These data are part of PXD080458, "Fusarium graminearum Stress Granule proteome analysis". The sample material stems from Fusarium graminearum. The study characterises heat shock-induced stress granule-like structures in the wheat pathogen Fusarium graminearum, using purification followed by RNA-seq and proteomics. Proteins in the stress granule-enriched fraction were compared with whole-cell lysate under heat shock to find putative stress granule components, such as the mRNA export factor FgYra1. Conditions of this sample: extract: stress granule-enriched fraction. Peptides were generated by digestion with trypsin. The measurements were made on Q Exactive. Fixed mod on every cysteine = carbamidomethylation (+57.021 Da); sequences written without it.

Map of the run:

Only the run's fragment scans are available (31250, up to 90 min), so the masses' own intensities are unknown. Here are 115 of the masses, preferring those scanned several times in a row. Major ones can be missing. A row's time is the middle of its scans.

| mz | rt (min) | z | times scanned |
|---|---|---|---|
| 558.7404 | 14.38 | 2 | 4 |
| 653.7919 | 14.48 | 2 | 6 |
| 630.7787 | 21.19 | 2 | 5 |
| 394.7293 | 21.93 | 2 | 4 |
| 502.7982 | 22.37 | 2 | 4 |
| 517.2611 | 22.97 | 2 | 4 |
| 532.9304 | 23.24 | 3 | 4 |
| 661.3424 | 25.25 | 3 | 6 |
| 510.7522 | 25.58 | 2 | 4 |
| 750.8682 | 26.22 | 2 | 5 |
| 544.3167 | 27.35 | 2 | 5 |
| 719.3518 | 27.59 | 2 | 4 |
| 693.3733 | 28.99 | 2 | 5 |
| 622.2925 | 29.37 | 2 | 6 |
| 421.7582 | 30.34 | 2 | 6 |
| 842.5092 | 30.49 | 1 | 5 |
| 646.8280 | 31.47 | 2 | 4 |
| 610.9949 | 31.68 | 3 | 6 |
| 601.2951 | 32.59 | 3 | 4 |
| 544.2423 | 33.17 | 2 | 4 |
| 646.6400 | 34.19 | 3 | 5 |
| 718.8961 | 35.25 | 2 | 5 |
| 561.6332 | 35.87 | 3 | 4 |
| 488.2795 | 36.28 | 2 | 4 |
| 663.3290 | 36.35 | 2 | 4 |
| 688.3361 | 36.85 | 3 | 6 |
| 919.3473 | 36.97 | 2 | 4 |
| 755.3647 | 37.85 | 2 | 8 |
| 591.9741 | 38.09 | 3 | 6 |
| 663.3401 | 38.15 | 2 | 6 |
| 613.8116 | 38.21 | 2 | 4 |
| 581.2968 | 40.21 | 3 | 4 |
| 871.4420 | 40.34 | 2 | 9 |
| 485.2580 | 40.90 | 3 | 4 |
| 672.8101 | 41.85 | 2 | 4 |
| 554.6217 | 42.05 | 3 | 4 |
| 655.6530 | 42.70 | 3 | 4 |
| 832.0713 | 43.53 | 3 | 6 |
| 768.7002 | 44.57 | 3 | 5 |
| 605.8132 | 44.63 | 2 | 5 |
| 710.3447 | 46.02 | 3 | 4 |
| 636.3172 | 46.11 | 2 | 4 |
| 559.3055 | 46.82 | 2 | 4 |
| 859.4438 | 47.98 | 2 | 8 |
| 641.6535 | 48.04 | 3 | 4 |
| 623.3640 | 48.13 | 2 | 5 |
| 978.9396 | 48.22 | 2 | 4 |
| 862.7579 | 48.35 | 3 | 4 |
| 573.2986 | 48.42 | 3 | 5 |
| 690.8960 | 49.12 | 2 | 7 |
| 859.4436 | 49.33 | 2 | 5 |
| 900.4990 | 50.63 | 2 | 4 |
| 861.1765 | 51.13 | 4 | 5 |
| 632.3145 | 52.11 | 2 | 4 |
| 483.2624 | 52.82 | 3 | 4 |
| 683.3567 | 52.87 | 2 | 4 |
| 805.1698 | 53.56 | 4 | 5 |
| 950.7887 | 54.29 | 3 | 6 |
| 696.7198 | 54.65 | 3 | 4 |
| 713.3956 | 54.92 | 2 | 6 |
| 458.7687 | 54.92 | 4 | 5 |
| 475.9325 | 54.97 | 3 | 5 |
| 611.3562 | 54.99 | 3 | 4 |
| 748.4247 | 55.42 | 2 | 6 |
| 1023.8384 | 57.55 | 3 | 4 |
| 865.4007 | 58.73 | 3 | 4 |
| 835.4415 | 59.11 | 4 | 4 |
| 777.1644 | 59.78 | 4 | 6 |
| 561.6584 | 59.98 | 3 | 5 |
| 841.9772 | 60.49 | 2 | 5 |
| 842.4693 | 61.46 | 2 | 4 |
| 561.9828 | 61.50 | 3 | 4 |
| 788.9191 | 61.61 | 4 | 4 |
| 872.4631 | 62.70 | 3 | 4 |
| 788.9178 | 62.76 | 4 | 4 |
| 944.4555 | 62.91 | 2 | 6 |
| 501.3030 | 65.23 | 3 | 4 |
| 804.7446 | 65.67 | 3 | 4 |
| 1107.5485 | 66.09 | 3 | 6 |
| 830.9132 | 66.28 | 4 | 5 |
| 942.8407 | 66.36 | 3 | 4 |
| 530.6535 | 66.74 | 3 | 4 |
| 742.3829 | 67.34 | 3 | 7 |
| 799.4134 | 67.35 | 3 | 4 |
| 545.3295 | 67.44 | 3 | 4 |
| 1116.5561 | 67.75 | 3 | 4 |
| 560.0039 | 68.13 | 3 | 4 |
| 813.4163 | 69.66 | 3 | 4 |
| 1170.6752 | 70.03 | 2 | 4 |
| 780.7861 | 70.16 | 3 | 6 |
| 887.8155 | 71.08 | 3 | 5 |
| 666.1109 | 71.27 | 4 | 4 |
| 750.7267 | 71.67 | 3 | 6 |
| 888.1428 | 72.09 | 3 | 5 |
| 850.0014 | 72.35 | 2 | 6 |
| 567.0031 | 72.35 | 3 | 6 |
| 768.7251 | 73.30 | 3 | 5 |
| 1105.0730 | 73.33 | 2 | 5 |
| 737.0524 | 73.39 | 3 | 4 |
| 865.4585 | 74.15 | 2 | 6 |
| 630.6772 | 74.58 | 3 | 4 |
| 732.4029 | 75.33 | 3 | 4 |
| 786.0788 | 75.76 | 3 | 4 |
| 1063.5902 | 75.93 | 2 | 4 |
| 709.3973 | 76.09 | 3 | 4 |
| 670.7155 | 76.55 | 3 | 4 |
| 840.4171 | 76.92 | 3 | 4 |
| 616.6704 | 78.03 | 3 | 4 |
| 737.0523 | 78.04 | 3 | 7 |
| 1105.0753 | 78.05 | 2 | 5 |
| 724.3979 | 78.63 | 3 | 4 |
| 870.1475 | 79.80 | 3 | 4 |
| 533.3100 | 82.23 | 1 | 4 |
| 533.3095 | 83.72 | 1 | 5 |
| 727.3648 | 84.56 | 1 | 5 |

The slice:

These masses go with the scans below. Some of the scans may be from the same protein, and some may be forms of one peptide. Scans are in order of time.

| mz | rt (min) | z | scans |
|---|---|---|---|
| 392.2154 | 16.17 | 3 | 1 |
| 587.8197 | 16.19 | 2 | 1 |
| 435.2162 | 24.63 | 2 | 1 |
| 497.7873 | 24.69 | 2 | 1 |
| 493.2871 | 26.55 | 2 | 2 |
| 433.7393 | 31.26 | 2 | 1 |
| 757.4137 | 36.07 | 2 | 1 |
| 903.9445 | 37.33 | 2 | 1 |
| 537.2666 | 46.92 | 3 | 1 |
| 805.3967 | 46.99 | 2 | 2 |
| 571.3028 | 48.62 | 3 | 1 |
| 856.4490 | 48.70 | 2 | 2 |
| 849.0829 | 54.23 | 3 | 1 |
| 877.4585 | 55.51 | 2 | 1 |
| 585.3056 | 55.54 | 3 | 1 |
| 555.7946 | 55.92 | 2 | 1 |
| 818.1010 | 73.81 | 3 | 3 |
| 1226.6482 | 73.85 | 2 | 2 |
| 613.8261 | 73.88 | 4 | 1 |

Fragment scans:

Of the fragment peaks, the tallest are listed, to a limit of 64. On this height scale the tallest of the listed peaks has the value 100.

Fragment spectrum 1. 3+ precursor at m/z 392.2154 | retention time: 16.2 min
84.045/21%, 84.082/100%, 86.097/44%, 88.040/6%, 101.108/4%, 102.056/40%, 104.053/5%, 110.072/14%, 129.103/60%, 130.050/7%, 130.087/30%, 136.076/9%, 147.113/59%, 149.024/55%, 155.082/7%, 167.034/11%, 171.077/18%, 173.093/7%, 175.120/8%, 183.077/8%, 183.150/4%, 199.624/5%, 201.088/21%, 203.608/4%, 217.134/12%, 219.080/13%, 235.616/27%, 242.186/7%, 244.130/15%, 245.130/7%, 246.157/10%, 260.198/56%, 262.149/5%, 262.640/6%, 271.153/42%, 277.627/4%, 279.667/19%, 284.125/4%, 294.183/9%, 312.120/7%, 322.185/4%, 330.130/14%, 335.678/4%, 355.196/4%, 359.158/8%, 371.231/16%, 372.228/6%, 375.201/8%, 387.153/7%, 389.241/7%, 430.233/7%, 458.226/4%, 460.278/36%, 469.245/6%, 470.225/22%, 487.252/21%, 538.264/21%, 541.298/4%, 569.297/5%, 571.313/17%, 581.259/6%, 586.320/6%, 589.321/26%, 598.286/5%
Match: KKDDVEAELK [confident, 99%]
Peak identities: 147.113 is y1; 260.198 is y2; 389.241 is y3; 460.278 is y4; 589.321 is y5; 129.103 is b2^2+; 372.228 is b3; 487.252 is b4; 244.130 is b4^2+; 586.320 is b5; 458.226 is b8^2+; 130.087 is y1-17; 242.186 is y2-18; 371.231 is y3-18; 571.313 is y5-18; 355.196 is b3-17; 469.245 is b4-18; 470.225 is b4-17; 235.616 is b4-17^2+; 569.297 is b5-17; 101.108 is a1; 173.093 is EA-28 internal; 183.077 is EA-18 internal; 201.088 is EA internal; 330.130 is DDV internal; 359.158 is KDD internal; 84.045 is imm(E-18); 84.082 is imm(K-17); 86.097 is imm(L/I); 88.040 is imm(D); 102.056 is imm(E)

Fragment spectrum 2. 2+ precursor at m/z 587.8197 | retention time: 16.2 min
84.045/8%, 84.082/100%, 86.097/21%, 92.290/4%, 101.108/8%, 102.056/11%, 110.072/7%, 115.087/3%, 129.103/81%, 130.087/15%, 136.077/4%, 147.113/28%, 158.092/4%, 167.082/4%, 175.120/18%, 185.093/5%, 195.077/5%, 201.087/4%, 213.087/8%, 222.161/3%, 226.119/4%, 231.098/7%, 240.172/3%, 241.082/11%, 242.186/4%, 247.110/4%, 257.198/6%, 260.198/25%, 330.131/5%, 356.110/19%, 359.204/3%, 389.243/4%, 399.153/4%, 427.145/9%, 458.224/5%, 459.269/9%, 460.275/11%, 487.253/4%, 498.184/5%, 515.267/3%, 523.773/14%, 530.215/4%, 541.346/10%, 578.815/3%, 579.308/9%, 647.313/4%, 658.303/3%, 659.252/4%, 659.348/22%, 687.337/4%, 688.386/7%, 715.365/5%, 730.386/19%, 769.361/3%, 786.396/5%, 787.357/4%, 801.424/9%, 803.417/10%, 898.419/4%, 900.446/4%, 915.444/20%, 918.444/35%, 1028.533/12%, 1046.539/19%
Same neutral mass as scan 1, at another charge and at about the same time. Recurring here: that scan's b4, b8^2+, y1, y2, y3 and y4.
Match: KKDDVEAELK [confident, 99%]
Peak identities: 147.113 is y1; 260.198 is y2; 389.243 is y3; 460.275 is y4; 688.386 is y6; 803.417 is y7; 918.444 is y8; 1046.539 is y9; 523.773 is y9^2+; 257.198 is b2; 487.253 is b4; 715.365 is b6; 786.396 is b7; 915.444 is b8; 458.224 is b8^2+; 1028.533 is b9; 129.103 is y1-18; 130.087 is y1-17; 242.186 is y2-18; 240.172 is b2-17; 898.419 is b8-17; 101.108 is a1; 578.815 is parent-18^2+; 579.308 is parent-17^2+; 330.131 is DDV internal; 84.045 is imm(E-18); 84.082 is imm(K-17); 86.097 is imm(L/I); 102.056 is imm(E)

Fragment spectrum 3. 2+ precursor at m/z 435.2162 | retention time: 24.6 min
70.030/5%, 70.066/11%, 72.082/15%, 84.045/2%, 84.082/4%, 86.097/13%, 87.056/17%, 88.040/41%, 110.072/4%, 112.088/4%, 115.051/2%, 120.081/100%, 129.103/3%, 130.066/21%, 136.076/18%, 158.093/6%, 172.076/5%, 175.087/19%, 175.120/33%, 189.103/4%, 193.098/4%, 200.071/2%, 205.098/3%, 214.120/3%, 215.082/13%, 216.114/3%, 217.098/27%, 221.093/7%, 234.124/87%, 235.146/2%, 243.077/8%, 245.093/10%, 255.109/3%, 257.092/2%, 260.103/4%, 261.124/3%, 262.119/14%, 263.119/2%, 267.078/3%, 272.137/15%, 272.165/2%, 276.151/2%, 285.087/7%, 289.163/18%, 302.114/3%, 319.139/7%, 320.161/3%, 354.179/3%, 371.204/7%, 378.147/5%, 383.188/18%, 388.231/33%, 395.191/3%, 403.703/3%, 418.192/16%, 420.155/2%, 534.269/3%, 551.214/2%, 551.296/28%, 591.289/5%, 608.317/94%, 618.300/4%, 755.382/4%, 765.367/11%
Match: NFGYVNR [confident, 99%]
Peak identities: 175.120 is y1; 289.163 is y2; 388.231 is y3; 551.296 is y4; 276.151 is y4^2+; 608.317 is y5; 755.382 is y6; 262.119 is b2; 319.139 is b3; 158.093 is y1-17; 272.137 is y2-17; 371.204 is y3-17; 534.269 is y4-17; 591.289 is y5-17; 245.093 is b2-17; 302.114 is b3-17; 87.056 is a1; 234.124 is a2; 193.098 is GY-28 internal; 205.098 is FG internal; 214.120 is VN internal; 221.093 is GY internal; 320.161 is GYV internal; 72.082 is imm(V); 112.088 is imm(R-17); 120.081 is imm(F); 136.076 is imm(Y)

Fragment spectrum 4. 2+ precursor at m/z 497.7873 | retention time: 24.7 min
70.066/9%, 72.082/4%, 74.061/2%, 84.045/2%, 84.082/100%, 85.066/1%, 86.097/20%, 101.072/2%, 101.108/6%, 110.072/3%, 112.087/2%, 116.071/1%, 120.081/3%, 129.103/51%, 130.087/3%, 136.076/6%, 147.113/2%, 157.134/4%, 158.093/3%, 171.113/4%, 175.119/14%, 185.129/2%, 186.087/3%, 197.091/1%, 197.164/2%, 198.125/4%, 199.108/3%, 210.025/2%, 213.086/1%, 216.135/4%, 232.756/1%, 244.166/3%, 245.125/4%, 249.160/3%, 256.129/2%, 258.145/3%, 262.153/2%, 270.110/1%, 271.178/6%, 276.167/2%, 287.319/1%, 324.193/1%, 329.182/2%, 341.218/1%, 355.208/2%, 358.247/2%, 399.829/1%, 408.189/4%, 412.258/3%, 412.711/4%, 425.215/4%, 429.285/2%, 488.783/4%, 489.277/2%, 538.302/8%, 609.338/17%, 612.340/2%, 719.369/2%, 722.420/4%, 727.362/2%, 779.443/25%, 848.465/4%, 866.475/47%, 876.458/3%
Match: KSGLALYSR [confident, 99%]
Peak identities: 175.119 is y1; 262.153 is y2; 425.215 is y3; 538.302 is y4; 609.338 is y5; 722.420 is y6; 779.443 is y7; 866.475 is y8; 216.135 is b2; 158.093 is y1-17; 245.125 is y2-17; 408.189 is y3-17; 848.465 is y8-18; 198.125 is b2-18; 199.108 is b2-17; 256.129 is b3-17; 101.108 is a1; 488.783 is parent-18^2+; 489.277 is parent-17^2+; 157.134 is LA-28 internal; 171.113 is GL internal; 185.129 is LA internal; 258.145 is SGL internal; 329.182 is SGLA internal; 84.082 is imm(K-17); 86.097 is imm(L/I); 112.087 is imm(R-17); 136.076 is imm(Y)

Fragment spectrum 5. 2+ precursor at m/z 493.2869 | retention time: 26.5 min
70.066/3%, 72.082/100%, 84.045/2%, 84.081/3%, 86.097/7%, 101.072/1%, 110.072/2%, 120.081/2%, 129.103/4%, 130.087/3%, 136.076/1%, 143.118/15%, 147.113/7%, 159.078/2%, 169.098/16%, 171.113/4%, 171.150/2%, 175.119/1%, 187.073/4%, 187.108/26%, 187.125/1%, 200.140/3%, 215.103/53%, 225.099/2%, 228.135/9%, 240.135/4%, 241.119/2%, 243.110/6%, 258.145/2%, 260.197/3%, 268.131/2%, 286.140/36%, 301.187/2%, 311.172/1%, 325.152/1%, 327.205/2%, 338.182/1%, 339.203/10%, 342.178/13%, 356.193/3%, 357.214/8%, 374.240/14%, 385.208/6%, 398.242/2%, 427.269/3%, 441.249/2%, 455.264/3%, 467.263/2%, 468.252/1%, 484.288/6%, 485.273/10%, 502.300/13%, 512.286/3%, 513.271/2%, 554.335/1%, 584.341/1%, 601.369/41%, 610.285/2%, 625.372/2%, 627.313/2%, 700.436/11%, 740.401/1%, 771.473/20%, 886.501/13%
Match: VDAVVQNIK [confident, 99%]
Peak identities: 147.113 is y1; 260.197 is y2; 374.240 is y3; 502.300 is y4; 601.369 is y5; 301.187 is y5^2+; 700.436 is y6; 771.473 is y7; 886.501 is y8; 215.103 is b2; 286.140 is b3; 385.208 is b4; 129.103 is y1-18; 130.087 is y1-17; 357.214 is y3-17; 485.273 is y4-17; 584.341 is y5-17; 268.131 is b3-18; 187.108 is a2; 258.145 is a3; 484.288 is parent-18^2+; 143.118 is AV-28 internal; 159.078 is DA-28 internal; 171.113 is AV internal; 187.073 is DA internal; 200.140 is VQ-28 internal; 228.135 is VQ internal; 243.110 is QN internal; 327.205 is VVQ internal; 342.178 is VQN internal; 356.193 is QNI internal; 398.242 is AVVQ internal; 441.249 is VVQN internal; 455.264 is VQNI internal; 72.082 is imm(V); 84.045 is imm(Q-17); 84.081 is imm(K-17); 86.097 is imm(L/I); 101.072 is imm(Q)

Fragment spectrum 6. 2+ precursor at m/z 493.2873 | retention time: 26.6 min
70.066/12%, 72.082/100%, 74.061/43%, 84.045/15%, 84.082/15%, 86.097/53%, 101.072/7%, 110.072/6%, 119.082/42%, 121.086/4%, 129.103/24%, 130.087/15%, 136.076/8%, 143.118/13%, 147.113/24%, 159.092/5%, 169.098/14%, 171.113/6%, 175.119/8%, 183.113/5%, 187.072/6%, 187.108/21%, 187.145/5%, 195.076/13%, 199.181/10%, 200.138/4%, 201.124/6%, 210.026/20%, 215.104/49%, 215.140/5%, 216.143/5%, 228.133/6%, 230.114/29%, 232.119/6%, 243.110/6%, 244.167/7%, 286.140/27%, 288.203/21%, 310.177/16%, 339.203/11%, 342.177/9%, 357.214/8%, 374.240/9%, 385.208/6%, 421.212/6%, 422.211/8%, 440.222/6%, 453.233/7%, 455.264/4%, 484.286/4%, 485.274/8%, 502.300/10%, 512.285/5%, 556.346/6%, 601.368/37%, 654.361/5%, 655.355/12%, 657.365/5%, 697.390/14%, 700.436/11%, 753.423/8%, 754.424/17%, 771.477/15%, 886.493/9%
The same precursor as scan 5 and at about the same time. The peaks in common include that scan's b4, y1, y3, y4, y5, y6, y7 and y8.
Match: VDAVVQNIK [confident, 99%]
Peak identities: 147.113 is y1; 374.240 is y3; 502.300 is y4; 601.368 is y5; 700.436 is y6; 771.477 is y7; 886.493 is y8; 215.104 is b2; 286.140 is b3; 385.208 is b4; 129.103 is y1-18; 130.087 is y1-17; 357.214 is y3-17; 485.274 is y4-17; 187.108 is a2; 484.286 is parent-18^2+; 143.118 is AV-28 internal; 171.113 is AV internal; 187.072 is DA internal; 200.138 is VQ-28 internal; 228.133 is VQ internal; 243.110 is QN internal; 342.177 is VQN internal; 455.264 is VQNI internal; 72.082 is imm(V); 84.045 is imm(Q-17); 84.082 is imm(K-17); 86.097 is imm(L/I); 101.072 is imm(Q)

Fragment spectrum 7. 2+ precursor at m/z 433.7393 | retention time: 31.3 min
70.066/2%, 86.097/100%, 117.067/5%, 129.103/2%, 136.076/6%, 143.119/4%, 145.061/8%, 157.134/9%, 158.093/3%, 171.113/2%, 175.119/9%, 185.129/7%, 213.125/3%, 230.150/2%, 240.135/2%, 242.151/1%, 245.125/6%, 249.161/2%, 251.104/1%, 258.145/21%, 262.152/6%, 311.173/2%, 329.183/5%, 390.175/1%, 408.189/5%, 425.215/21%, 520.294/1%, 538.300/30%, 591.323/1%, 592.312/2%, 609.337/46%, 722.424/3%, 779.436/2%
Compared with scan 4, this peptide measures about 128.10 Da lighter. Recurring here: scan 4's y1, y2, y3, y4, y5, y6 and y7.
Match: SGLALYSR [confident, 99%]
Peak identities: 175.119 is y1; 262.152 is y2; 425.215 is y3; 538.300 is y4; 609.337 is y5; 722.424 is y6; 779.436 is y7; 145.061 is b2; 258.145 is b3; 329.183 is b4; 158.093 is y1-17; 245.125 is y2-17; 408.189 is y3-17; 520.294 is y4-18; 591.323 is y5-18; 592.312 is y5-17; 240.135 is b3-18; 311.173 is b4-18; 117.067 is a2; 230.150 is a3; 143.119 is GL-28 internal; 157.134 is LA-28 internal; 171.113 is GL internal; 185.129 is LA internal; 242.151 is GLA internal; 251.104 is YS internal; 86.097 is imm(L/I); 136.076 is imm(Y)

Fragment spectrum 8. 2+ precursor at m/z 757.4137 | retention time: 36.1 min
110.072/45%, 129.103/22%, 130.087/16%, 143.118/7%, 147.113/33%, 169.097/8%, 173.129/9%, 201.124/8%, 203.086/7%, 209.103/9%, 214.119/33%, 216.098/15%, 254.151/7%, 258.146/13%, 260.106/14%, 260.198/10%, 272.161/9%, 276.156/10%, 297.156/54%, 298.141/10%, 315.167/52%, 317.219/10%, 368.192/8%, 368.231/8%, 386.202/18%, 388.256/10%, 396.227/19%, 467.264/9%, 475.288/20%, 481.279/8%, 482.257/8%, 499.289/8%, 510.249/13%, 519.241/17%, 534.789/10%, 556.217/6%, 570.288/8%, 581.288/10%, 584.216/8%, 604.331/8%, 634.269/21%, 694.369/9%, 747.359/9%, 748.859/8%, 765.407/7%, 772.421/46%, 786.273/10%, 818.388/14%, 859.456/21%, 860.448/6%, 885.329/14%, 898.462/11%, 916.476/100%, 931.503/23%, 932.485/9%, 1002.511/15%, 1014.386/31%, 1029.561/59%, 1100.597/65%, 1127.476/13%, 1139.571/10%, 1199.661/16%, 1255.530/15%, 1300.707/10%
Match: VNTVALGSPAESAGLK [confident, 99%]
Peak identities: 147.113 is y1; 260.198 is y2; 317.219 is y3; 388.256 is y4; 475.288 is y5; 604.331 is y6; 772.421 is y8; 859.456 is y9; 916.476 is y10; 1029.561 is y11; 1100.597 is y12; 1199.661 is y13; 1300.707 is y14; 214.119 is b2; 315.167 is b3; 129.103 is y1-18; 130.087 is y1-17; 898.462 is y10-18; 297.156 is b3-18; 298.141 is b3-17; 396.227 is b4-18; 467.264 is b5-18; 169.097 is PA internal; 173.129 is TV-28 internal; 201.124 is TV internal; 216.098 is NT internal; 254.151 is TVA-18 internal; 258.146 is LGS internal; 272.161 is TVA internal; 386.202 is NTVA internal

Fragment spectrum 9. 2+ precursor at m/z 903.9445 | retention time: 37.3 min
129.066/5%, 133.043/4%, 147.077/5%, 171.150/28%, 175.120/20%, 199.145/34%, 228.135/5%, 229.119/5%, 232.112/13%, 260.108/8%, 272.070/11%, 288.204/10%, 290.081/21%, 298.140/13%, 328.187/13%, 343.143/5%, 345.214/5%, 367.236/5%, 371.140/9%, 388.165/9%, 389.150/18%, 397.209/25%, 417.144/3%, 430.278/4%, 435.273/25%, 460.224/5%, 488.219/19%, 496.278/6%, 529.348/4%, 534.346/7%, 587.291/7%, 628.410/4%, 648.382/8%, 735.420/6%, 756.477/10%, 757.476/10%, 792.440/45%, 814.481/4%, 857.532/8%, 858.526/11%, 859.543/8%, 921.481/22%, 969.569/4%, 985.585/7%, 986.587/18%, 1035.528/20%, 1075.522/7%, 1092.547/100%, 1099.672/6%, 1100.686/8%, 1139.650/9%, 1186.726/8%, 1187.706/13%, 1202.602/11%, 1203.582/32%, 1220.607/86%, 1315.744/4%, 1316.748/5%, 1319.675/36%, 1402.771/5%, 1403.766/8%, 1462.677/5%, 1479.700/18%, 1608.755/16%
Match: VVECVQGNEGSNVFIR [confident, 99%]
Peak identities: 175.120 is y1; 288.204 is y2; 435.273 is y3; 534.346 is y4; 648.382 is y5; 735.420 is y6; 792.440 is y7; 921.481 is y8; 1035.528 is y9; 1092.547 is y10; 1220.607 is y11; 1319.675 is y12; 1479.700 is y13; 1608.755 is y14; 199.145 is b2; 328.187 is b3; 488.219 is b4; 587.291 is b5; 1075.522 is y10-17; 1202.602 is y11-18; 1203.582 is y11-17; 1462.677 is y13-17; 171.150 is a2; 460.224 is a4; 228.135 is VQ internal; 229.119 is VE internal; 232.112 is CV-28 internal; 260.108 is CV internal; 272.070 is EC-18 internal; 290.081 is EC internal; 371.140 is VEC-18 internal; 388.165 is CVQ internal; 389.150 is VEC internal; 133.043 is imm(C(cam))

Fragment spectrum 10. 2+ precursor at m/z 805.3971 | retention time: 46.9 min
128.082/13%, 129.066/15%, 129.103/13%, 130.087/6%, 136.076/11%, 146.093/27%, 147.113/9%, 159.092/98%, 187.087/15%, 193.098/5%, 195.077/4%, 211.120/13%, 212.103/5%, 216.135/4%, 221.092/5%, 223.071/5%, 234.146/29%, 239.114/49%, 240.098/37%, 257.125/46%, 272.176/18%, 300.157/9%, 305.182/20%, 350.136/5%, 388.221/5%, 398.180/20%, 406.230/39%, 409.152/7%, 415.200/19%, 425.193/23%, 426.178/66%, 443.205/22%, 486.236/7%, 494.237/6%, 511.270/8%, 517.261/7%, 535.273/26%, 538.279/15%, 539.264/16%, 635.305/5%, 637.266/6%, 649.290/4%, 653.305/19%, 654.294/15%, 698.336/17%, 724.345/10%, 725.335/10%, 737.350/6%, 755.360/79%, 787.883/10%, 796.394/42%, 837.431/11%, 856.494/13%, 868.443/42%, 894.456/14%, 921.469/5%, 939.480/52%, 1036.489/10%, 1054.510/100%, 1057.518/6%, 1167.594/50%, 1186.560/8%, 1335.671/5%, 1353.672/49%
Match: QQWIDALGYETASK [confident, 99%]
Peak identities: 147.113 is y1; 234.146 is y2; 305.182 is y3; 406.230 is y4; 535.273 is y5; 698.336 is y6; 755.360 is y7; 868.443 is y8; 939.480 is y9; 1054.510 is y10; 1167.594 is y11; 1353.672 is y12; 257.125 is b2; 443.205 is b3; 129.103 is y1-18; 130.087 is y1-17; 216.135 is y2-18; 388.221 is y4-18; 517.261 is y5-18; 737.350 is y7-18; 921.469 is y9-18; 1036.489 is y10-18; 1335.671 is y12-18; 239.114 is b2-18; 240.098 is b2-17; 425.193 is b3-18; 426.178 is b3-17; 538.279 is b4-18; 539.264 is b4-17; 653.305 is b5-18; 654.294 is b5-17; 724.345 is b6-18; 837.431 is b7-18; 894.456 is b8-18; 1057.518 is b9-18; 1186.560 is b10-18; 796.394 is parent-18^2+; 193.098 is GY-28 internal; 221.092 is GY internal; 300.157 is IDA internal; 350.136 is GYE internal; 415.200 is WID internal; 486.236 is WIDA internal; 136.076 is imm(Y); 159.092 is imm(W)

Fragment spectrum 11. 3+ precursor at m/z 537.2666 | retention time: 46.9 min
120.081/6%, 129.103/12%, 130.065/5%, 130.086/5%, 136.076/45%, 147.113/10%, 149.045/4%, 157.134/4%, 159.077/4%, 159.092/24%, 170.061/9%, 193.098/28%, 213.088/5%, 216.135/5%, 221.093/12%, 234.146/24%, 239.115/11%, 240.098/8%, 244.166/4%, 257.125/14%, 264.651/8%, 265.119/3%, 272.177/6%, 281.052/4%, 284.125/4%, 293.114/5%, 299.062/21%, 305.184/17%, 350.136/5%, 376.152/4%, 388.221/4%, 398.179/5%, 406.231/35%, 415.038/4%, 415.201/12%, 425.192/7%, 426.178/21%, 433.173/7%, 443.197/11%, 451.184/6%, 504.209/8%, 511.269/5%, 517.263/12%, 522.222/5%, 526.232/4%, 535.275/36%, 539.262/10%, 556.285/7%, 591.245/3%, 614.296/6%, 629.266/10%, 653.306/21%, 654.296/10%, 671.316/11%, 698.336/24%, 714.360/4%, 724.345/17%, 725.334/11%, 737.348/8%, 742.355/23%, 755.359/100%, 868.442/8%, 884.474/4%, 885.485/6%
The same neutral mass as scan 10, at another charge and at about the same time. Shared peaks include scan 10's y1, y2, y3, y4, y5, y6, y7 and y8.
Match: QQWIDALGYETASK [confident, 99%]
Peak identities: 147.113 is y1; 234.146 is y2; 305.184 is y3; 406.231 is y4; 535.275 is y5; 698.336 is y6; 755.359 is y7; 868.442 is y8; 257.125 is b2; 556.285 is b4; 671.316 is b5; 742.355 is b6; 129.103 is y1-18; 130.086 is y1-17; 216.135 is y2-18; 388.221 is y4-18; 517.263 is y5-18; 737.348 is y7-18; 239.115 is b2-18; 240.098 is b2-17; 425.192 is b3-18; 426.178 is b3-17; 539.262 is b4-17; 653.306 is b5-18; 654.296 is b5-17; 724.345 is b6-18; 725.334 is b6-17; 714.360 is a6; 159.077 is AS internal; 193.098 is GY-28 internal; 221.093 is GY internal; 265.119 is YE-28 internal; 293.114 is YE internal; 350.136 is GYE internal; 415.201 is WID internal; 451.184 is GYET internal; 136.076 is imm(Y); 159.092 is imm(W)

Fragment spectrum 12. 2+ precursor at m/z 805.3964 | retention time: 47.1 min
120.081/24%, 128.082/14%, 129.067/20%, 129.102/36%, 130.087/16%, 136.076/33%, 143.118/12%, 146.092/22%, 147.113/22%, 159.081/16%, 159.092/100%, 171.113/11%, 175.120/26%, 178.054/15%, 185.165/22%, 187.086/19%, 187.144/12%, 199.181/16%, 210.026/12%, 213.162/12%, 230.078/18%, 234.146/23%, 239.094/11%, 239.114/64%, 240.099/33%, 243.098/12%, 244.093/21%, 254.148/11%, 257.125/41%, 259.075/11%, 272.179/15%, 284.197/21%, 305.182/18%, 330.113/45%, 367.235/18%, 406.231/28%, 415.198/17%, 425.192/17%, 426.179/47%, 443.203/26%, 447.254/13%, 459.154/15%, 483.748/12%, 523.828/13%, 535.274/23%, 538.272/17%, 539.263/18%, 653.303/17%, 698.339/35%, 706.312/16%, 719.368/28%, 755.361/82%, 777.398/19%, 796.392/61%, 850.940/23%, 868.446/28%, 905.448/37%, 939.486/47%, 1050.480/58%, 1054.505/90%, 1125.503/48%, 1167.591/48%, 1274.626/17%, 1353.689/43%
The same neutral mass as scan 11, at another charge and at about the same time. Shared peaks include that scan's y1, y2, y3, y4, y5, y6, y7 and y8.
Match: QQWIDALGYETASK [confident, 99%]
Peak identities: 147.113 is y1; 234.146 is y2; 305.182 is y3; 406.231 is y4; 535.274 is y5; 698.339 is y6; 755.361 is y7; 868.446 is y8; 939.486 is y9; 1054.505 is y10; 1167.591 is y11; 1353.689 is y12; 257.125 is b2; 443.203 is b3; 129.102 is y1-18; 130.087 is y1-17; 239.114 is b2-18; 240.099 is b2-17; 425.192 is b3-18; 426.179 is b3-17; 538.272 is b4-18; 539.263 is b4-17; 653.303 is b5-18; 796.392 is parent-18^2+; 143.118 is LG-28 internal; 171.113 is LG internal; 415.198 is WID internal; 136.076 is imm(Y); 159.092 is imm(W)

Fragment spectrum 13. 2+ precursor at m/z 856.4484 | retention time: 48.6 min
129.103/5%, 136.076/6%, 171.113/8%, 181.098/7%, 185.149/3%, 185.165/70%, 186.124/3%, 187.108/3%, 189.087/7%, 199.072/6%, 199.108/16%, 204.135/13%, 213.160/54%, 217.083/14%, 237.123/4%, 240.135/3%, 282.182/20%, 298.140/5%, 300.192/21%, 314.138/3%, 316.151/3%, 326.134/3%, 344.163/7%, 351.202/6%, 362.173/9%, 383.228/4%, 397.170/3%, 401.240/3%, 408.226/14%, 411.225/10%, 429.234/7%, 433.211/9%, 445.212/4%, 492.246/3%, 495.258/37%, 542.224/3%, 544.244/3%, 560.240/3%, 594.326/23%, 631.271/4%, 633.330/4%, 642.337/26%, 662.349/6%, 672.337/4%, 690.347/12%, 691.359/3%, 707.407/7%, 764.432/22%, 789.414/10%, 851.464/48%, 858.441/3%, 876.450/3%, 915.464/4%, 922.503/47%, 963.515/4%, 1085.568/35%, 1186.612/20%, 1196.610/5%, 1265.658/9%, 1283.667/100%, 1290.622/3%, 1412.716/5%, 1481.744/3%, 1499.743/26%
Match: LVSEPTYASGLVSGFGK [confident, 99%]
Peak identities: 204.135 is y2; 351.202 is y3; 408.226 is y4; 495.258 is y5; 594.326 is y6; 707.407 is y7; 764.432 is y8; 851.464 is y9; 922.503 is y10; 1085.568 is y11; 1186.612 is y12; 1283.667 is y13; 642.337 is y13^2+; 1412.716 is y14; 1499.743 is y15; 213.160 is b2; 300.192 is b3; 429.234 is b4; 129.103 is y1-18; 186.124 is y2-18; 187.108 is y2-17; 1265.658 is y13-18; 633.330 is y13-18^2+; 1481.744 is y15-18; 282.182 is b3-18; 411.225 is b4-18; 185.165 is a2; 401.240 is a4; 171.113 is GL internal; 181.098 is PT-18 internal; 189.087 is SE-28 internal; 199.072 is SE-18 internal; 199.108 is PT internal; 217.083 is SE internal; 298.140 is VSE-18 internal; 314.138 is SEP internal; 316.151 is VSE internal; 344.163 is PTY-18 internal; 362.173 is PTY internal; 433.211 is PTYA internal; 136.076 is imm(Y)

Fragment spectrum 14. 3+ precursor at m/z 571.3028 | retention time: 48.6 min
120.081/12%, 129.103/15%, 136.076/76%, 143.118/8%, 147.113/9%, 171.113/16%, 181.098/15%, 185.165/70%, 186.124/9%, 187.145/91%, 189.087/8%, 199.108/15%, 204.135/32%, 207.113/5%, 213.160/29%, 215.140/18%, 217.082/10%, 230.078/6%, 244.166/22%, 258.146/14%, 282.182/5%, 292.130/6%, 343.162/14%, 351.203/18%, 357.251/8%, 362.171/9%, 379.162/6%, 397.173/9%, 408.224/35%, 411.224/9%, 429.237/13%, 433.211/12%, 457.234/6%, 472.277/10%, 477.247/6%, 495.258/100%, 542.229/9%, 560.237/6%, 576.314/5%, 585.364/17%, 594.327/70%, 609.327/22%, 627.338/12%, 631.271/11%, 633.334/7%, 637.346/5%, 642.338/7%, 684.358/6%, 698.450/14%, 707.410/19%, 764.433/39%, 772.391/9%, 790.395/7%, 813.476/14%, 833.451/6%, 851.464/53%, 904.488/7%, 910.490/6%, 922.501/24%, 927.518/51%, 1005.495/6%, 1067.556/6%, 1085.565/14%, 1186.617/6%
The same neutral mass as scan 13, in a different charge state and at about the same time. The peaks in common include that scan's y6, y7, y8, y9, y10, y11, y12 and y13^2+.
Match: LVSEPTYASGLVSGFGK [confident, 99%]
Peak identities: 147.113 is y1; 204.135 is y2; 351.203 is y3; 408.224 is y4; 495.258 is y5; 594.327 is y6; 707.410 is y7; 764.433 is y8; 851.464 is y9; 922.501 is y10; 1085.565 is y11; 1186.617 is y12; 642.338 is y13^2+; 213.160 is b2; 429.237 is b4; 627.338 is b6; 790.395 is b7; 1005.495 is b10; 129.103 is y1-18; 186.124 is y2-18; 477.247 is y5-18; 576.314 is y6-18; 833.451 is y9-18; 904.488 is y10-18; 1067.556 is y11-18; 633.334 is y13-18^2+; 282.182 is b3-18; 411.224 is b4-18; 609.327 is b6-18; 772.391 is b7-18; 185.165 is a2; 143.118 is GL-28 internal; 171.113 is GL internal; 181.098 is PT-18 internal; 189.087 is SE-28 internal; 199.108 is PT internal; 217.082 is SE internal; 258.146 is SGL internal; 292.130 is SGF internal; 362.171 is PTY internal; 379.162 is YASG internal; 433.211 is PTYA internal; 120.081 is imm(F); 136.076 is imm(Y)
Probable second peptide in the scan: TLNDIIDLPK/2 at m/z 571.33, with 215.140 is b2; 244.166 is y2; 357.251 is y3; 472.277 is y4; 585.364 is y5; 698.450 is y6; 813.476 is y7; 927.518 is y8

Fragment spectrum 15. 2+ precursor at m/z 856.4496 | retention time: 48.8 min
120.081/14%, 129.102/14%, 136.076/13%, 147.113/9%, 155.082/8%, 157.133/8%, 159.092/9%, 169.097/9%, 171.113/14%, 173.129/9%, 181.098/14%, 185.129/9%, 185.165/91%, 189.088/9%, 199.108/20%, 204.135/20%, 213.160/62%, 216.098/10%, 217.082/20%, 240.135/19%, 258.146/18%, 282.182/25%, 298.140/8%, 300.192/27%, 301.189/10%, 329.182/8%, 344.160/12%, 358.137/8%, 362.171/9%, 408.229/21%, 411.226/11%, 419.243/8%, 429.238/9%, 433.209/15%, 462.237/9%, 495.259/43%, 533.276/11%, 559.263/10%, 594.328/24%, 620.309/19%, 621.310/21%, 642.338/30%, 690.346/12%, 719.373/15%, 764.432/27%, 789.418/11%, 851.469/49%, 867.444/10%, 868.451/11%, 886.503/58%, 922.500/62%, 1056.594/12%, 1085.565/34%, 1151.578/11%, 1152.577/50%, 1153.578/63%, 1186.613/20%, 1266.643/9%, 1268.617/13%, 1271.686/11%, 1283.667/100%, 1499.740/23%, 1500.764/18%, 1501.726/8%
Same neutral mass as scan 14, at another charge and at about the same time. Recurring here: that scan's y5, y6, y8, y9, y10, y11, y12 and y13^2+.
Match: LVSEPTYASGLVSGFGK [confident, 99%]
Peak identities: 147.113 is y1; 204.135 is y2; 408.229 is y4; 495.259 is y5; 594.328 is y6; 764.432 is y8; 851.469 is y9; 922.500 is y10; 1085.565 is y11; 1186.613 is y12; 1283.667 is y13; 642.338 is y13^2+; 1499.740 is y15; 213.160 is b2; 300.192 is b3; 429.238 is b4; 129.102 is y1-18; 1266.643 is y13-17; 282.182 is b3-18; 411.226 is b4-18; 185.165 is a2; 171.113 is GL internal; 181.098 is PT-18 internal; 189.088 is SE-28 internal; 199.108 is PT internal; 216.098 is ASG internal; 217.082 is SE internal; 344.160 is PTY-18 internal; 362.171 is PTY internal; 433.209 is PTYA internal; 120.081 is imm(F); 136.076 is imm(Y)
Probable second peptide in the scan: LSGANDPSTFVSAWEK/2 at m/z 854.91, with 258.146 is b3; 329.182 is b4; 462.237 is y3; 533.276 is y4; 620.309 is y5; 719.373 is y6; 1151.578 is y10

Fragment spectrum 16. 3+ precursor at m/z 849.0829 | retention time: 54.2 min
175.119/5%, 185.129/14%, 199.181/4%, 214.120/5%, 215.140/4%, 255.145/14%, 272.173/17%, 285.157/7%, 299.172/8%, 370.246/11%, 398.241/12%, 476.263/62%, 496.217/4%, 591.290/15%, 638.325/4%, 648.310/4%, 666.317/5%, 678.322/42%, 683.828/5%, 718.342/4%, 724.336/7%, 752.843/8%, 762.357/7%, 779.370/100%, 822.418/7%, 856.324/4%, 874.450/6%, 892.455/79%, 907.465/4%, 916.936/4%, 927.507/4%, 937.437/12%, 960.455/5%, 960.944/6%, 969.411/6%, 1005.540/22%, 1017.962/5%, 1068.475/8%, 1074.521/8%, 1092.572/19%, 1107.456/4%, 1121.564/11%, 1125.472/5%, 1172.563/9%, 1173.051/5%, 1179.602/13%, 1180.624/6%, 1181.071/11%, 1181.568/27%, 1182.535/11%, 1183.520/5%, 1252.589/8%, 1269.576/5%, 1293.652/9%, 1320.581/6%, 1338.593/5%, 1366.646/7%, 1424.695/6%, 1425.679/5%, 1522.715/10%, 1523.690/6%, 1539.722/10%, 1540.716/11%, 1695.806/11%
Match: ALGGVLDSHGVDMNSSLLTSDGFPR [confident, 99%]
Peak identities: 175.119 is y1; 272.173 is y2; 476.263 is y4; 591.290 is y5; 678.322 is y6; 779.370 is y7; 892.455 is y8; 1005.540 is y9; 1092.572 is y10; 1179.602 is y11; 1293.652 is y12; 1424.695 is y13; 1539.722 is y14; 1695.806 is y16; 916.936 is y17^2+; 960.455 is y18^2+; 1017.962 is y19^2+; 1181.071 is y23^2+; 185.129 is b2; 299.172 is b4; 398.241 is b5; 907.465 is b10; 1121.564 is b12; 1366.646 is b14; 683.828 is b14^2+; 1540.716 is b16; 255.145 is y2-17; 874.450 is y8-18; 638.325 is y12-18^2+; 718.342 is b15-18^2+; 1523.690 is b16-17; 370.246 is a5; 214.120 is GGV internal; 215.140 is LT internal; 1181.568 is y23^2+ iso1

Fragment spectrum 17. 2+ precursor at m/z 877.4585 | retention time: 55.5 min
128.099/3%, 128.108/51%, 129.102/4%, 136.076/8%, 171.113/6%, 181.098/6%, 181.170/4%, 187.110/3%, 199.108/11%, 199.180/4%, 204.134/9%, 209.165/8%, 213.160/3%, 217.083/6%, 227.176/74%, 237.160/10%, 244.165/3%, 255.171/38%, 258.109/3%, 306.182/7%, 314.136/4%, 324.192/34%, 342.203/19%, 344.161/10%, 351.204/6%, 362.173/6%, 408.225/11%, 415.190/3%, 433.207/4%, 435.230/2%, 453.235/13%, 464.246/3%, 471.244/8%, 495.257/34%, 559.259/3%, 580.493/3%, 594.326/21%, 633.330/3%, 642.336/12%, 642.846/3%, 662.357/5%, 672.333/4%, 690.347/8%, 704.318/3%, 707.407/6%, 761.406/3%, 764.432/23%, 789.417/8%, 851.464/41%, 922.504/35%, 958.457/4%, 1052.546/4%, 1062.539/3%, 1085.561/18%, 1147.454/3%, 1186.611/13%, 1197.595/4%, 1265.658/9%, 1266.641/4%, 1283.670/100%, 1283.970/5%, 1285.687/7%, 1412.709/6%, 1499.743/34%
Against scan 14, this peptide measures about 42.02 Da heavier. The peaks in common include that scan's y6, y7, y8, y9, y10, y11, y12 and y13^2+. Shifted by that mass: scan 14's b2 to 255.171, b4 to 471.244.
Match: (ac)-LVSEPTYASGLVSGFGK [probable, 85%]; anything else [unlikely, 15%]
Peak identities: 204.134 is y2; 351.204 is y3; 408.225 is y4; 495.257 is y5; 594.326 is y6; 707.407 is y7; 764.432 is y8; 851.464 is y9; 922.504 is y10; 1085.561 is y11; 1186.611 is y12; 1283.670 is y13; 642.336 is y13^2+; 1412.709 is y14; 1499.743 is y15; 255.171 is b2; 342.203 is b3; 471.244 is b4; 129.102 is y1-18; 187.110 is y2-17; 1265.658 is y13-18; 1266.641 is y13-17; 633.330 is y13-18^2+; 237.160 is b2-18; 324.192 is b3-18; 453.235 is b4-18; 128.108 is a1; 227.176 is a2; 171.113 is GL internal; 181.098 is PT-18 internal; 199.108 is PT internal; 213.160 is LV internal; 217.083 is SE internal; 314.136 is SEP internal; 344.161 is PTY-18 internal; 362.173 is PTY internal; 433.207 is PTYA internal; 136.076 is imm(Y)

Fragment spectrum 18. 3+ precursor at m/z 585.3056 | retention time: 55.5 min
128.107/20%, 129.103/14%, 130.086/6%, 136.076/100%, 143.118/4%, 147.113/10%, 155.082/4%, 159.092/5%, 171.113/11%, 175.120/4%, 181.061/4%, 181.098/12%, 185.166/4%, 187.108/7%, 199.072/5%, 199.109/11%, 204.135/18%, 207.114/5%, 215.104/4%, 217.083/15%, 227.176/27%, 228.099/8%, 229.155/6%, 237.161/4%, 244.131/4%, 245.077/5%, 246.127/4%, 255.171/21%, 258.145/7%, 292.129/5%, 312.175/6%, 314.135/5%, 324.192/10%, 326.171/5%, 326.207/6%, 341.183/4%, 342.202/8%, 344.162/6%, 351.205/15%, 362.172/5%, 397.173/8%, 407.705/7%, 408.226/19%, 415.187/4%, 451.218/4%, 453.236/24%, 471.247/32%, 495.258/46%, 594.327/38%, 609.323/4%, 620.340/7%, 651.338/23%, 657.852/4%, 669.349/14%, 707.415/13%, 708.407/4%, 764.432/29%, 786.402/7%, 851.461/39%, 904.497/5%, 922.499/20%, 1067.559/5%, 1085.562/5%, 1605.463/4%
Same neutral mass as scan 17, in a different charge state and at about the same time. Recurring here: scan 17's y4, y5, y6, y7, y8, y9, y10 and y11.
Match: (ac)-LVSEPTYASGLVSGFGK [probable, 85%]; anything else [unlikely, 15%]
Peak identities: 147.113 is y1; 204.135 is y2; 351.205 is y3; 408.226 is y4; 495.258 is y5; 594.327 is y6; 707.415 is y7; 764.432 is y8; 851.461 is y9; 922.499 is y10; 1085.562 is y11; 255.171 is b2; 342.202 is b3; 471.247 is b4; 669.349 is b6; 129.103 is y1-18; 130.086 is y1-17; 187.108 is y2-17; 904.497 is y10-18; 1067.559 is y11-18; 237.161 is b2-18; 324.192 is b3-18; 453.236 is b4-18; 651.338 is b6-18; 128.107 is a1; 227.176 is a2; 143.118 is GL-28 internal; 171.113 is GL internal; 181.098 is PT-18 internal; 199.072 is SE-18 internal; 199.109 is PT internal; 217.083 is SE internal; 244.131 is VSG internal; 258.145 is SGL internal; 292.129 is SGF internal; 314.135 is SEP internal; 344.162 is PTY-18 internal; 362.172 is PTY internal; 415.187 is SEPT internal; 136.076 is imm(Y)

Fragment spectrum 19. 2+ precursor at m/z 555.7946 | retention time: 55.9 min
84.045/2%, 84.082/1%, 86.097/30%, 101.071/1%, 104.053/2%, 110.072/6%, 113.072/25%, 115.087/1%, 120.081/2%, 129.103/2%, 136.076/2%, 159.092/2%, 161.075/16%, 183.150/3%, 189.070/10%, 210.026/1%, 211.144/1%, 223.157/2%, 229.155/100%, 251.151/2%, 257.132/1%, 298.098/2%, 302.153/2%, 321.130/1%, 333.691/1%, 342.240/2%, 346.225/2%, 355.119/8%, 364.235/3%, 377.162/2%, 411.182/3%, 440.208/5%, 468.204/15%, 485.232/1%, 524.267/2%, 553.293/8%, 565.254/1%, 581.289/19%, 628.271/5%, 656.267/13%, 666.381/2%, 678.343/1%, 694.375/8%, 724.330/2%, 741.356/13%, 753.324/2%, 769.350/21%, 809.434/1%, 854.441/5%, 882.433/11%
Match: GMLGCHILPL [confident, 99%]
Peak identities: 229.155 is y2; 342.240 is y3; 809.434 is y7; 189.070 is b2; 302.153 is b3; 656.267 is b6; 769.350 is b7; 882.433 is b8; 211.144 is y2-18; 161.075 is a2; 628.271 is a6; 741.356 is a7; 854.441 is a8; 223.157 is HI-28 internal; 251.151 is HI internal; 298.098 is CH internal; 355.119 is GCH internal; 364.235 is HIL internal; 411.182 is CHI internal; 468.204 is LGCH internal; 524.267 is CHIL internal; 86.097 is imm(L/I); 104.053 is imm(M); 110.072 is imm(H)

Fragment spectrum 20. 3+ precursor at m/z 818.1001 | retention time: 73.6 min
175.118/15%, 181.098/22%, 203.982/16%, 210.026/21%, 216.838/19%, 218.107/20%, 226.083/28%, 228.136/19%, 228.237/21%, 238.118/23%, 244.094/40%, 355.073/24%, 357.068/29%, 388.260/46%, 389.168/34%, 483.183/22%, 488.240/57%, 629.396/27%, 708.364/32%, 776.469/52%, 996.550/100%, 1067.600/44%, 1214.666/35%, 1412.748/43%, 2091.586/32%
Match: NEGAGALLTGVGPTFAGYFLQGALK [probable, 90%]
Peak identities: 388.260 is y4; 629.396 is y6; 776.469 is y7; 996.550 is y9; 1067.600 is y10; 1214.666 is y11; 1412.748 is y13; 244.094 is b2; 226.083 is b2-18; 483.183 is b6-17; 708.364 is b8-18

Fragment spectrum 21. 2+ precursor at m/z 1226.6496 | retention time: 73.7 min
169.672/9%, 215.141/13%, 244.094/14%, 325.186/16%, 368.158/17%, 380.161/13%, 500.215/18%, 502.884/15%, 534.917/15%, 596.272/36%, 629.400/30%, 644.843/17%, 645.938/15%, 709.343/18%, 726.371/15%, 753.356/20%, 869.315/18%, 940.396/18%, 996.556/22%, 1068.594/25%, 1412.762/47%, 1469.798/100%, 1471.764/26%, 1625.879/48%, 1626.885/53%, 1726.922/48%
The same neutral mass as scan 20, at another charge and at about the same time. Recurring here: scan 20's b2, y6, y9 and y13.
Match: NEGAGALLTGVGPTFAGYFLQGALK [probable, 90%]
Peak identities: 629.400 is y6; 996.556 is y9; 1412.762 is y13; 1625.879 is y16; 1726.922 is y17; 244.094 is b2; 500.215 is b6; 596.272 is b7-17; 215.141 is LT internal; 1626.885 is y16 iso1

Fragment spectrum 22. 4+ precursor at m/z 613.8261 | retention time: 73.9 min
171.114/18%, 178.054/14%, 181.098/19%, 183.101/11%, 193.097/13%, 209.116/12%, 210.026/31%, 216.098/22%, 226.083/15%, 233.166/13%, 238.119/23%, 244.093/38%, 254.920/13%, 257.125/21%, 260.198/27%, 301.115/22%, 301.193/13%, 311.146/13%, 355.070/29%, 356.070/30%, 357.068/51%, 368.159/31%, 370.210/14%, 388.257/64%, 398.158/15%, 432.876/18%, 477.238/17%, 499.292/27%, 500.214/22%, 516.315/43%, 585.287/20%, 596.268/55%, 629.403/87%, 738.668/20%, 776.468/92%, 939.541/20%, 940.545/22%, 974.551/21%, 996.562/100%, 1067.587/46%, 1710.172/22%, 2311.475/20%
Same neutral mass as scan 20, at another charge and at about the same time. Recurring here: that scan's b2, y4, y6, y7, y9 and y10.
Match: NEGAGALLTGVGPTFAGYFLQGALK [probable, 90%]
Peak identities: 260.198 is y2; 388.257 is y4; 516.315 is y5; 629.403 is y6; 776.468 is y7; 939.541 is y8; 996.562 is y9; 1067.587 is y10; 244.093 is b2; 301.115 is b3; 500.214 is b6; 499.292 is y5-17; 226.083 is b2-18; 596.268 is b7-17; 216.098 is a2; 257.125 is QGA internal; 368.159 is GYF internal; 370.210 is LQGA internal; 940.545 is y8 iso1

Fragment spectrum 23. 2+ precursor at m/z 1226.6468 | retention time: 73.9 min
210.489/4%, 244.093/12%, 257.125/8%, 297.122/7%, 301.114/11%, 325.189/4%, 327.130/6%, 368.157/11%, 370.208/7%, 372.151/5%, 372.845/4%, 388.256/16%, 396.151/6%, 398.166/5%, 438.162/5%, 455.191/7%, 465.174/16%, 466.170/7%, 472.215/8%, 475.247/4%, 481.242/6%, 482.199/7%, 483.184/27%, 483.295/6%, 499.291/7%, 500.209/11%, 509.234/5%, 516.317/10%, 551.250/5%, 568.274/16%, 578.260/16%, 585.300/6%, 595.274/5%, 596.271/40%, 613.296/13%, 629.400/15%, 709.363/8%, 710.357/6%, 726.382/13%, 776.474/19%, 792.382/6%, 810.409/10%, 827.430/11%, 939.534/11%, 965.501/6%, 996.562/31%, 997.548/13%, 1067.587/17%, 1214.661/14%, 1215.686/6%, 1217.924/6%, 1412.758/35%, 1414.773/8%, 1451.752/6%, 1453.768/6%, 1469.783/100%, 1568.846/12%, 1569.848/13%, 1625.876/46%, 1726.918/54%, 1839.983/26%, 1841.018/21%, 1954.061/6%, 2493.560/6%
The same neutral mass as scan 20, in a different charge state and at about the same time. The peaks in common include scan 20's b2, y4, y6, y7, y9, y10, y11 and y13.
Match: NEGAGALLTGVGPTFAGYFLQGALK [confident, 99%]
Peak identities: 388.256 is y4; 516.317 is y5; 629.400 is y6; 776.474 is y7; 939.534 is y8; 996.562 is y9; 1067.587 is y10; 1214.661 is y11; 1412.758 is y13; 1469.783 is y14; 1568.846 is y15; 1625.876 is y16; 1726.918 is y17; 1839.983 is y18; 244.093 is b2; 301.114 is b3; 372.151 is b4; 500.209 is b6; 613.296 is b7; 726.382 is b8; 827.430 is b9; 499.291 is y5-17; 1451.752 is y14-18; 482.199 is b6-18; 483.184 is b6-17; 596.271 is b7-17; 709.363 is b8-17; 810.409 is b9-17; 965.501 is b11-18; 472.215 is a6; 585.300 is a7; 257.125 is QGA internal; 370.208 is LQGA internal; 1569.848 is y15 iso1

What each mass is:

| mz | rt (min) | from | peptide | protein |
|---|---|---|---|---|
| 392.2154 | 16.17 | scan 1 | KKDDVEAELK | Probable 26S proteasome regulatory subunit p27 (A0A2H3FTL2) |
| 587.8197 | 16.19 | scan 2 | KKDDVEAELK | Probable 26S proteasome regulatory subunit p27 (A0A2H3FTL2) |
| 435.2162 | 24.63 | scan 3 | NFGYVNR | Probable 26S proteasome regulatory subunit p27 (A0A2H3FTL2) |
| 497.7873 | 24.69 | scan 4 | KSGLALYSR | Mitochondrial phosphate carrier protein (A0A4U9EVN5) |
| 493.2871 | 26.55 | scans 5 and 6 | VDAVVQNIK | Mitochondrial phosphate carrier protein (A0A4U9EVN5) |
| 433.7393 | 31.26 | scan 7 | SGLALYSR | Mitochondrial phosphate carrier protein (A0A4U9EVN5) |
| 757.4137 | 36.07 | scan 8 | VNTVALGSPAESAGLK | Probable 26S proteasome regulatory subunit p27 (A0A2H3FTL2) |
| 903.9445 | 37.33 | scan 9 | VVECVQGNEGSNVFIR | Probable 26S proteasome regulatory subunit p27 (A0A2H3FTL2) |
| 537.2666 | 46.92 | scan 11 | QQWIDALGYETASK | Mitochondrial phosphate carrier protein (A0A4U9EVN5) |
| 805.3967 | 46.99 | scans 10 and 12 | QQWIDALGYETASK | Mitochondrial phosphate carrier protein (A0A4U9EVN5) |
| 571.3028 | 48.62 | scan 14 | LVSEPTYASGLVSGFGK | Mitochondrial phosphate carrier protein (A0A4U9EVN5) |
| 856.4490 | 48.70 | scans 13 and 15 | LVSEPTYASGLVSGFGK | Mitochondrial phosphate carrier protein (A0A4U9EVN5) |
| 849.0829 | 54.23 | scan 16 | ALGGVLDSHGVDMNSSLLTSDGFPR | Probable 26S proteasome regulatory subunit p27 (A0A2H3FTL2) |
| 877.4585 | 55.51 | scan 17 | (ac)-LVSEPTYASGLVSGFGK | Mitochondrial phosphate carrier protein (A0A4U9EVN5) |
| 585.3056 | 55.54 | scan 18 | (ac)-LVSEPTYASGLVSGFGK | Mitochondrial phosphate carrier protein (A0A4U9EVN5) |
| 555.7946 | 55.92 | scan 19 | GMLGCHILPL | Probable 26S proteasome regulatory subunit p27 (A0A2H3FTL2) |
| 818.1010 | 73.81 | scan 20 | NEGAGALLTGVGPTFAGYFLQGALK | Mitochondrial phosphate carrier protein (A0A4U9EVN5) |
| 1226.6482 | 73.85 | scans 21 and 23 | NEGAGALLTGVGPTFAGYFLQGALK | Mitochondrial phosphate carrier protein (A0A4U9EVN5) |
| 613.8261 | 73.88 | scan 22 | NEGAGALLTGVGPTFAGYFLQGALK | Mitochondrial phosphate carrier protein (A0A4U9EVN5) |

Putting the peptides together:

- Scans 1, 2, 3, 8, 9, 16 and 19: 6 peptides of Probable 26S proteasome regulatory subunit p27 (FUG_LOCUS257781, A0A2H3FTL2, Gibberella zeae). These scans cover residues 34-68, 141-156, 163-169, 178-193 and 220-229 of its 229 residues.
- Scans 4, 5, 6, 7, 10, 11, 12, 13, 14, 15, 17, 18, 20, 21, 22 and 23: 6 peptides of Mitochondrial phosphate carrier protein (FUG_LOCUS55219, A0A4U9EVN5, Gibberella zeae). These scans cover residues 10-18, 25-33, 128-152, 161-174 and 205-221 of its 369 residues.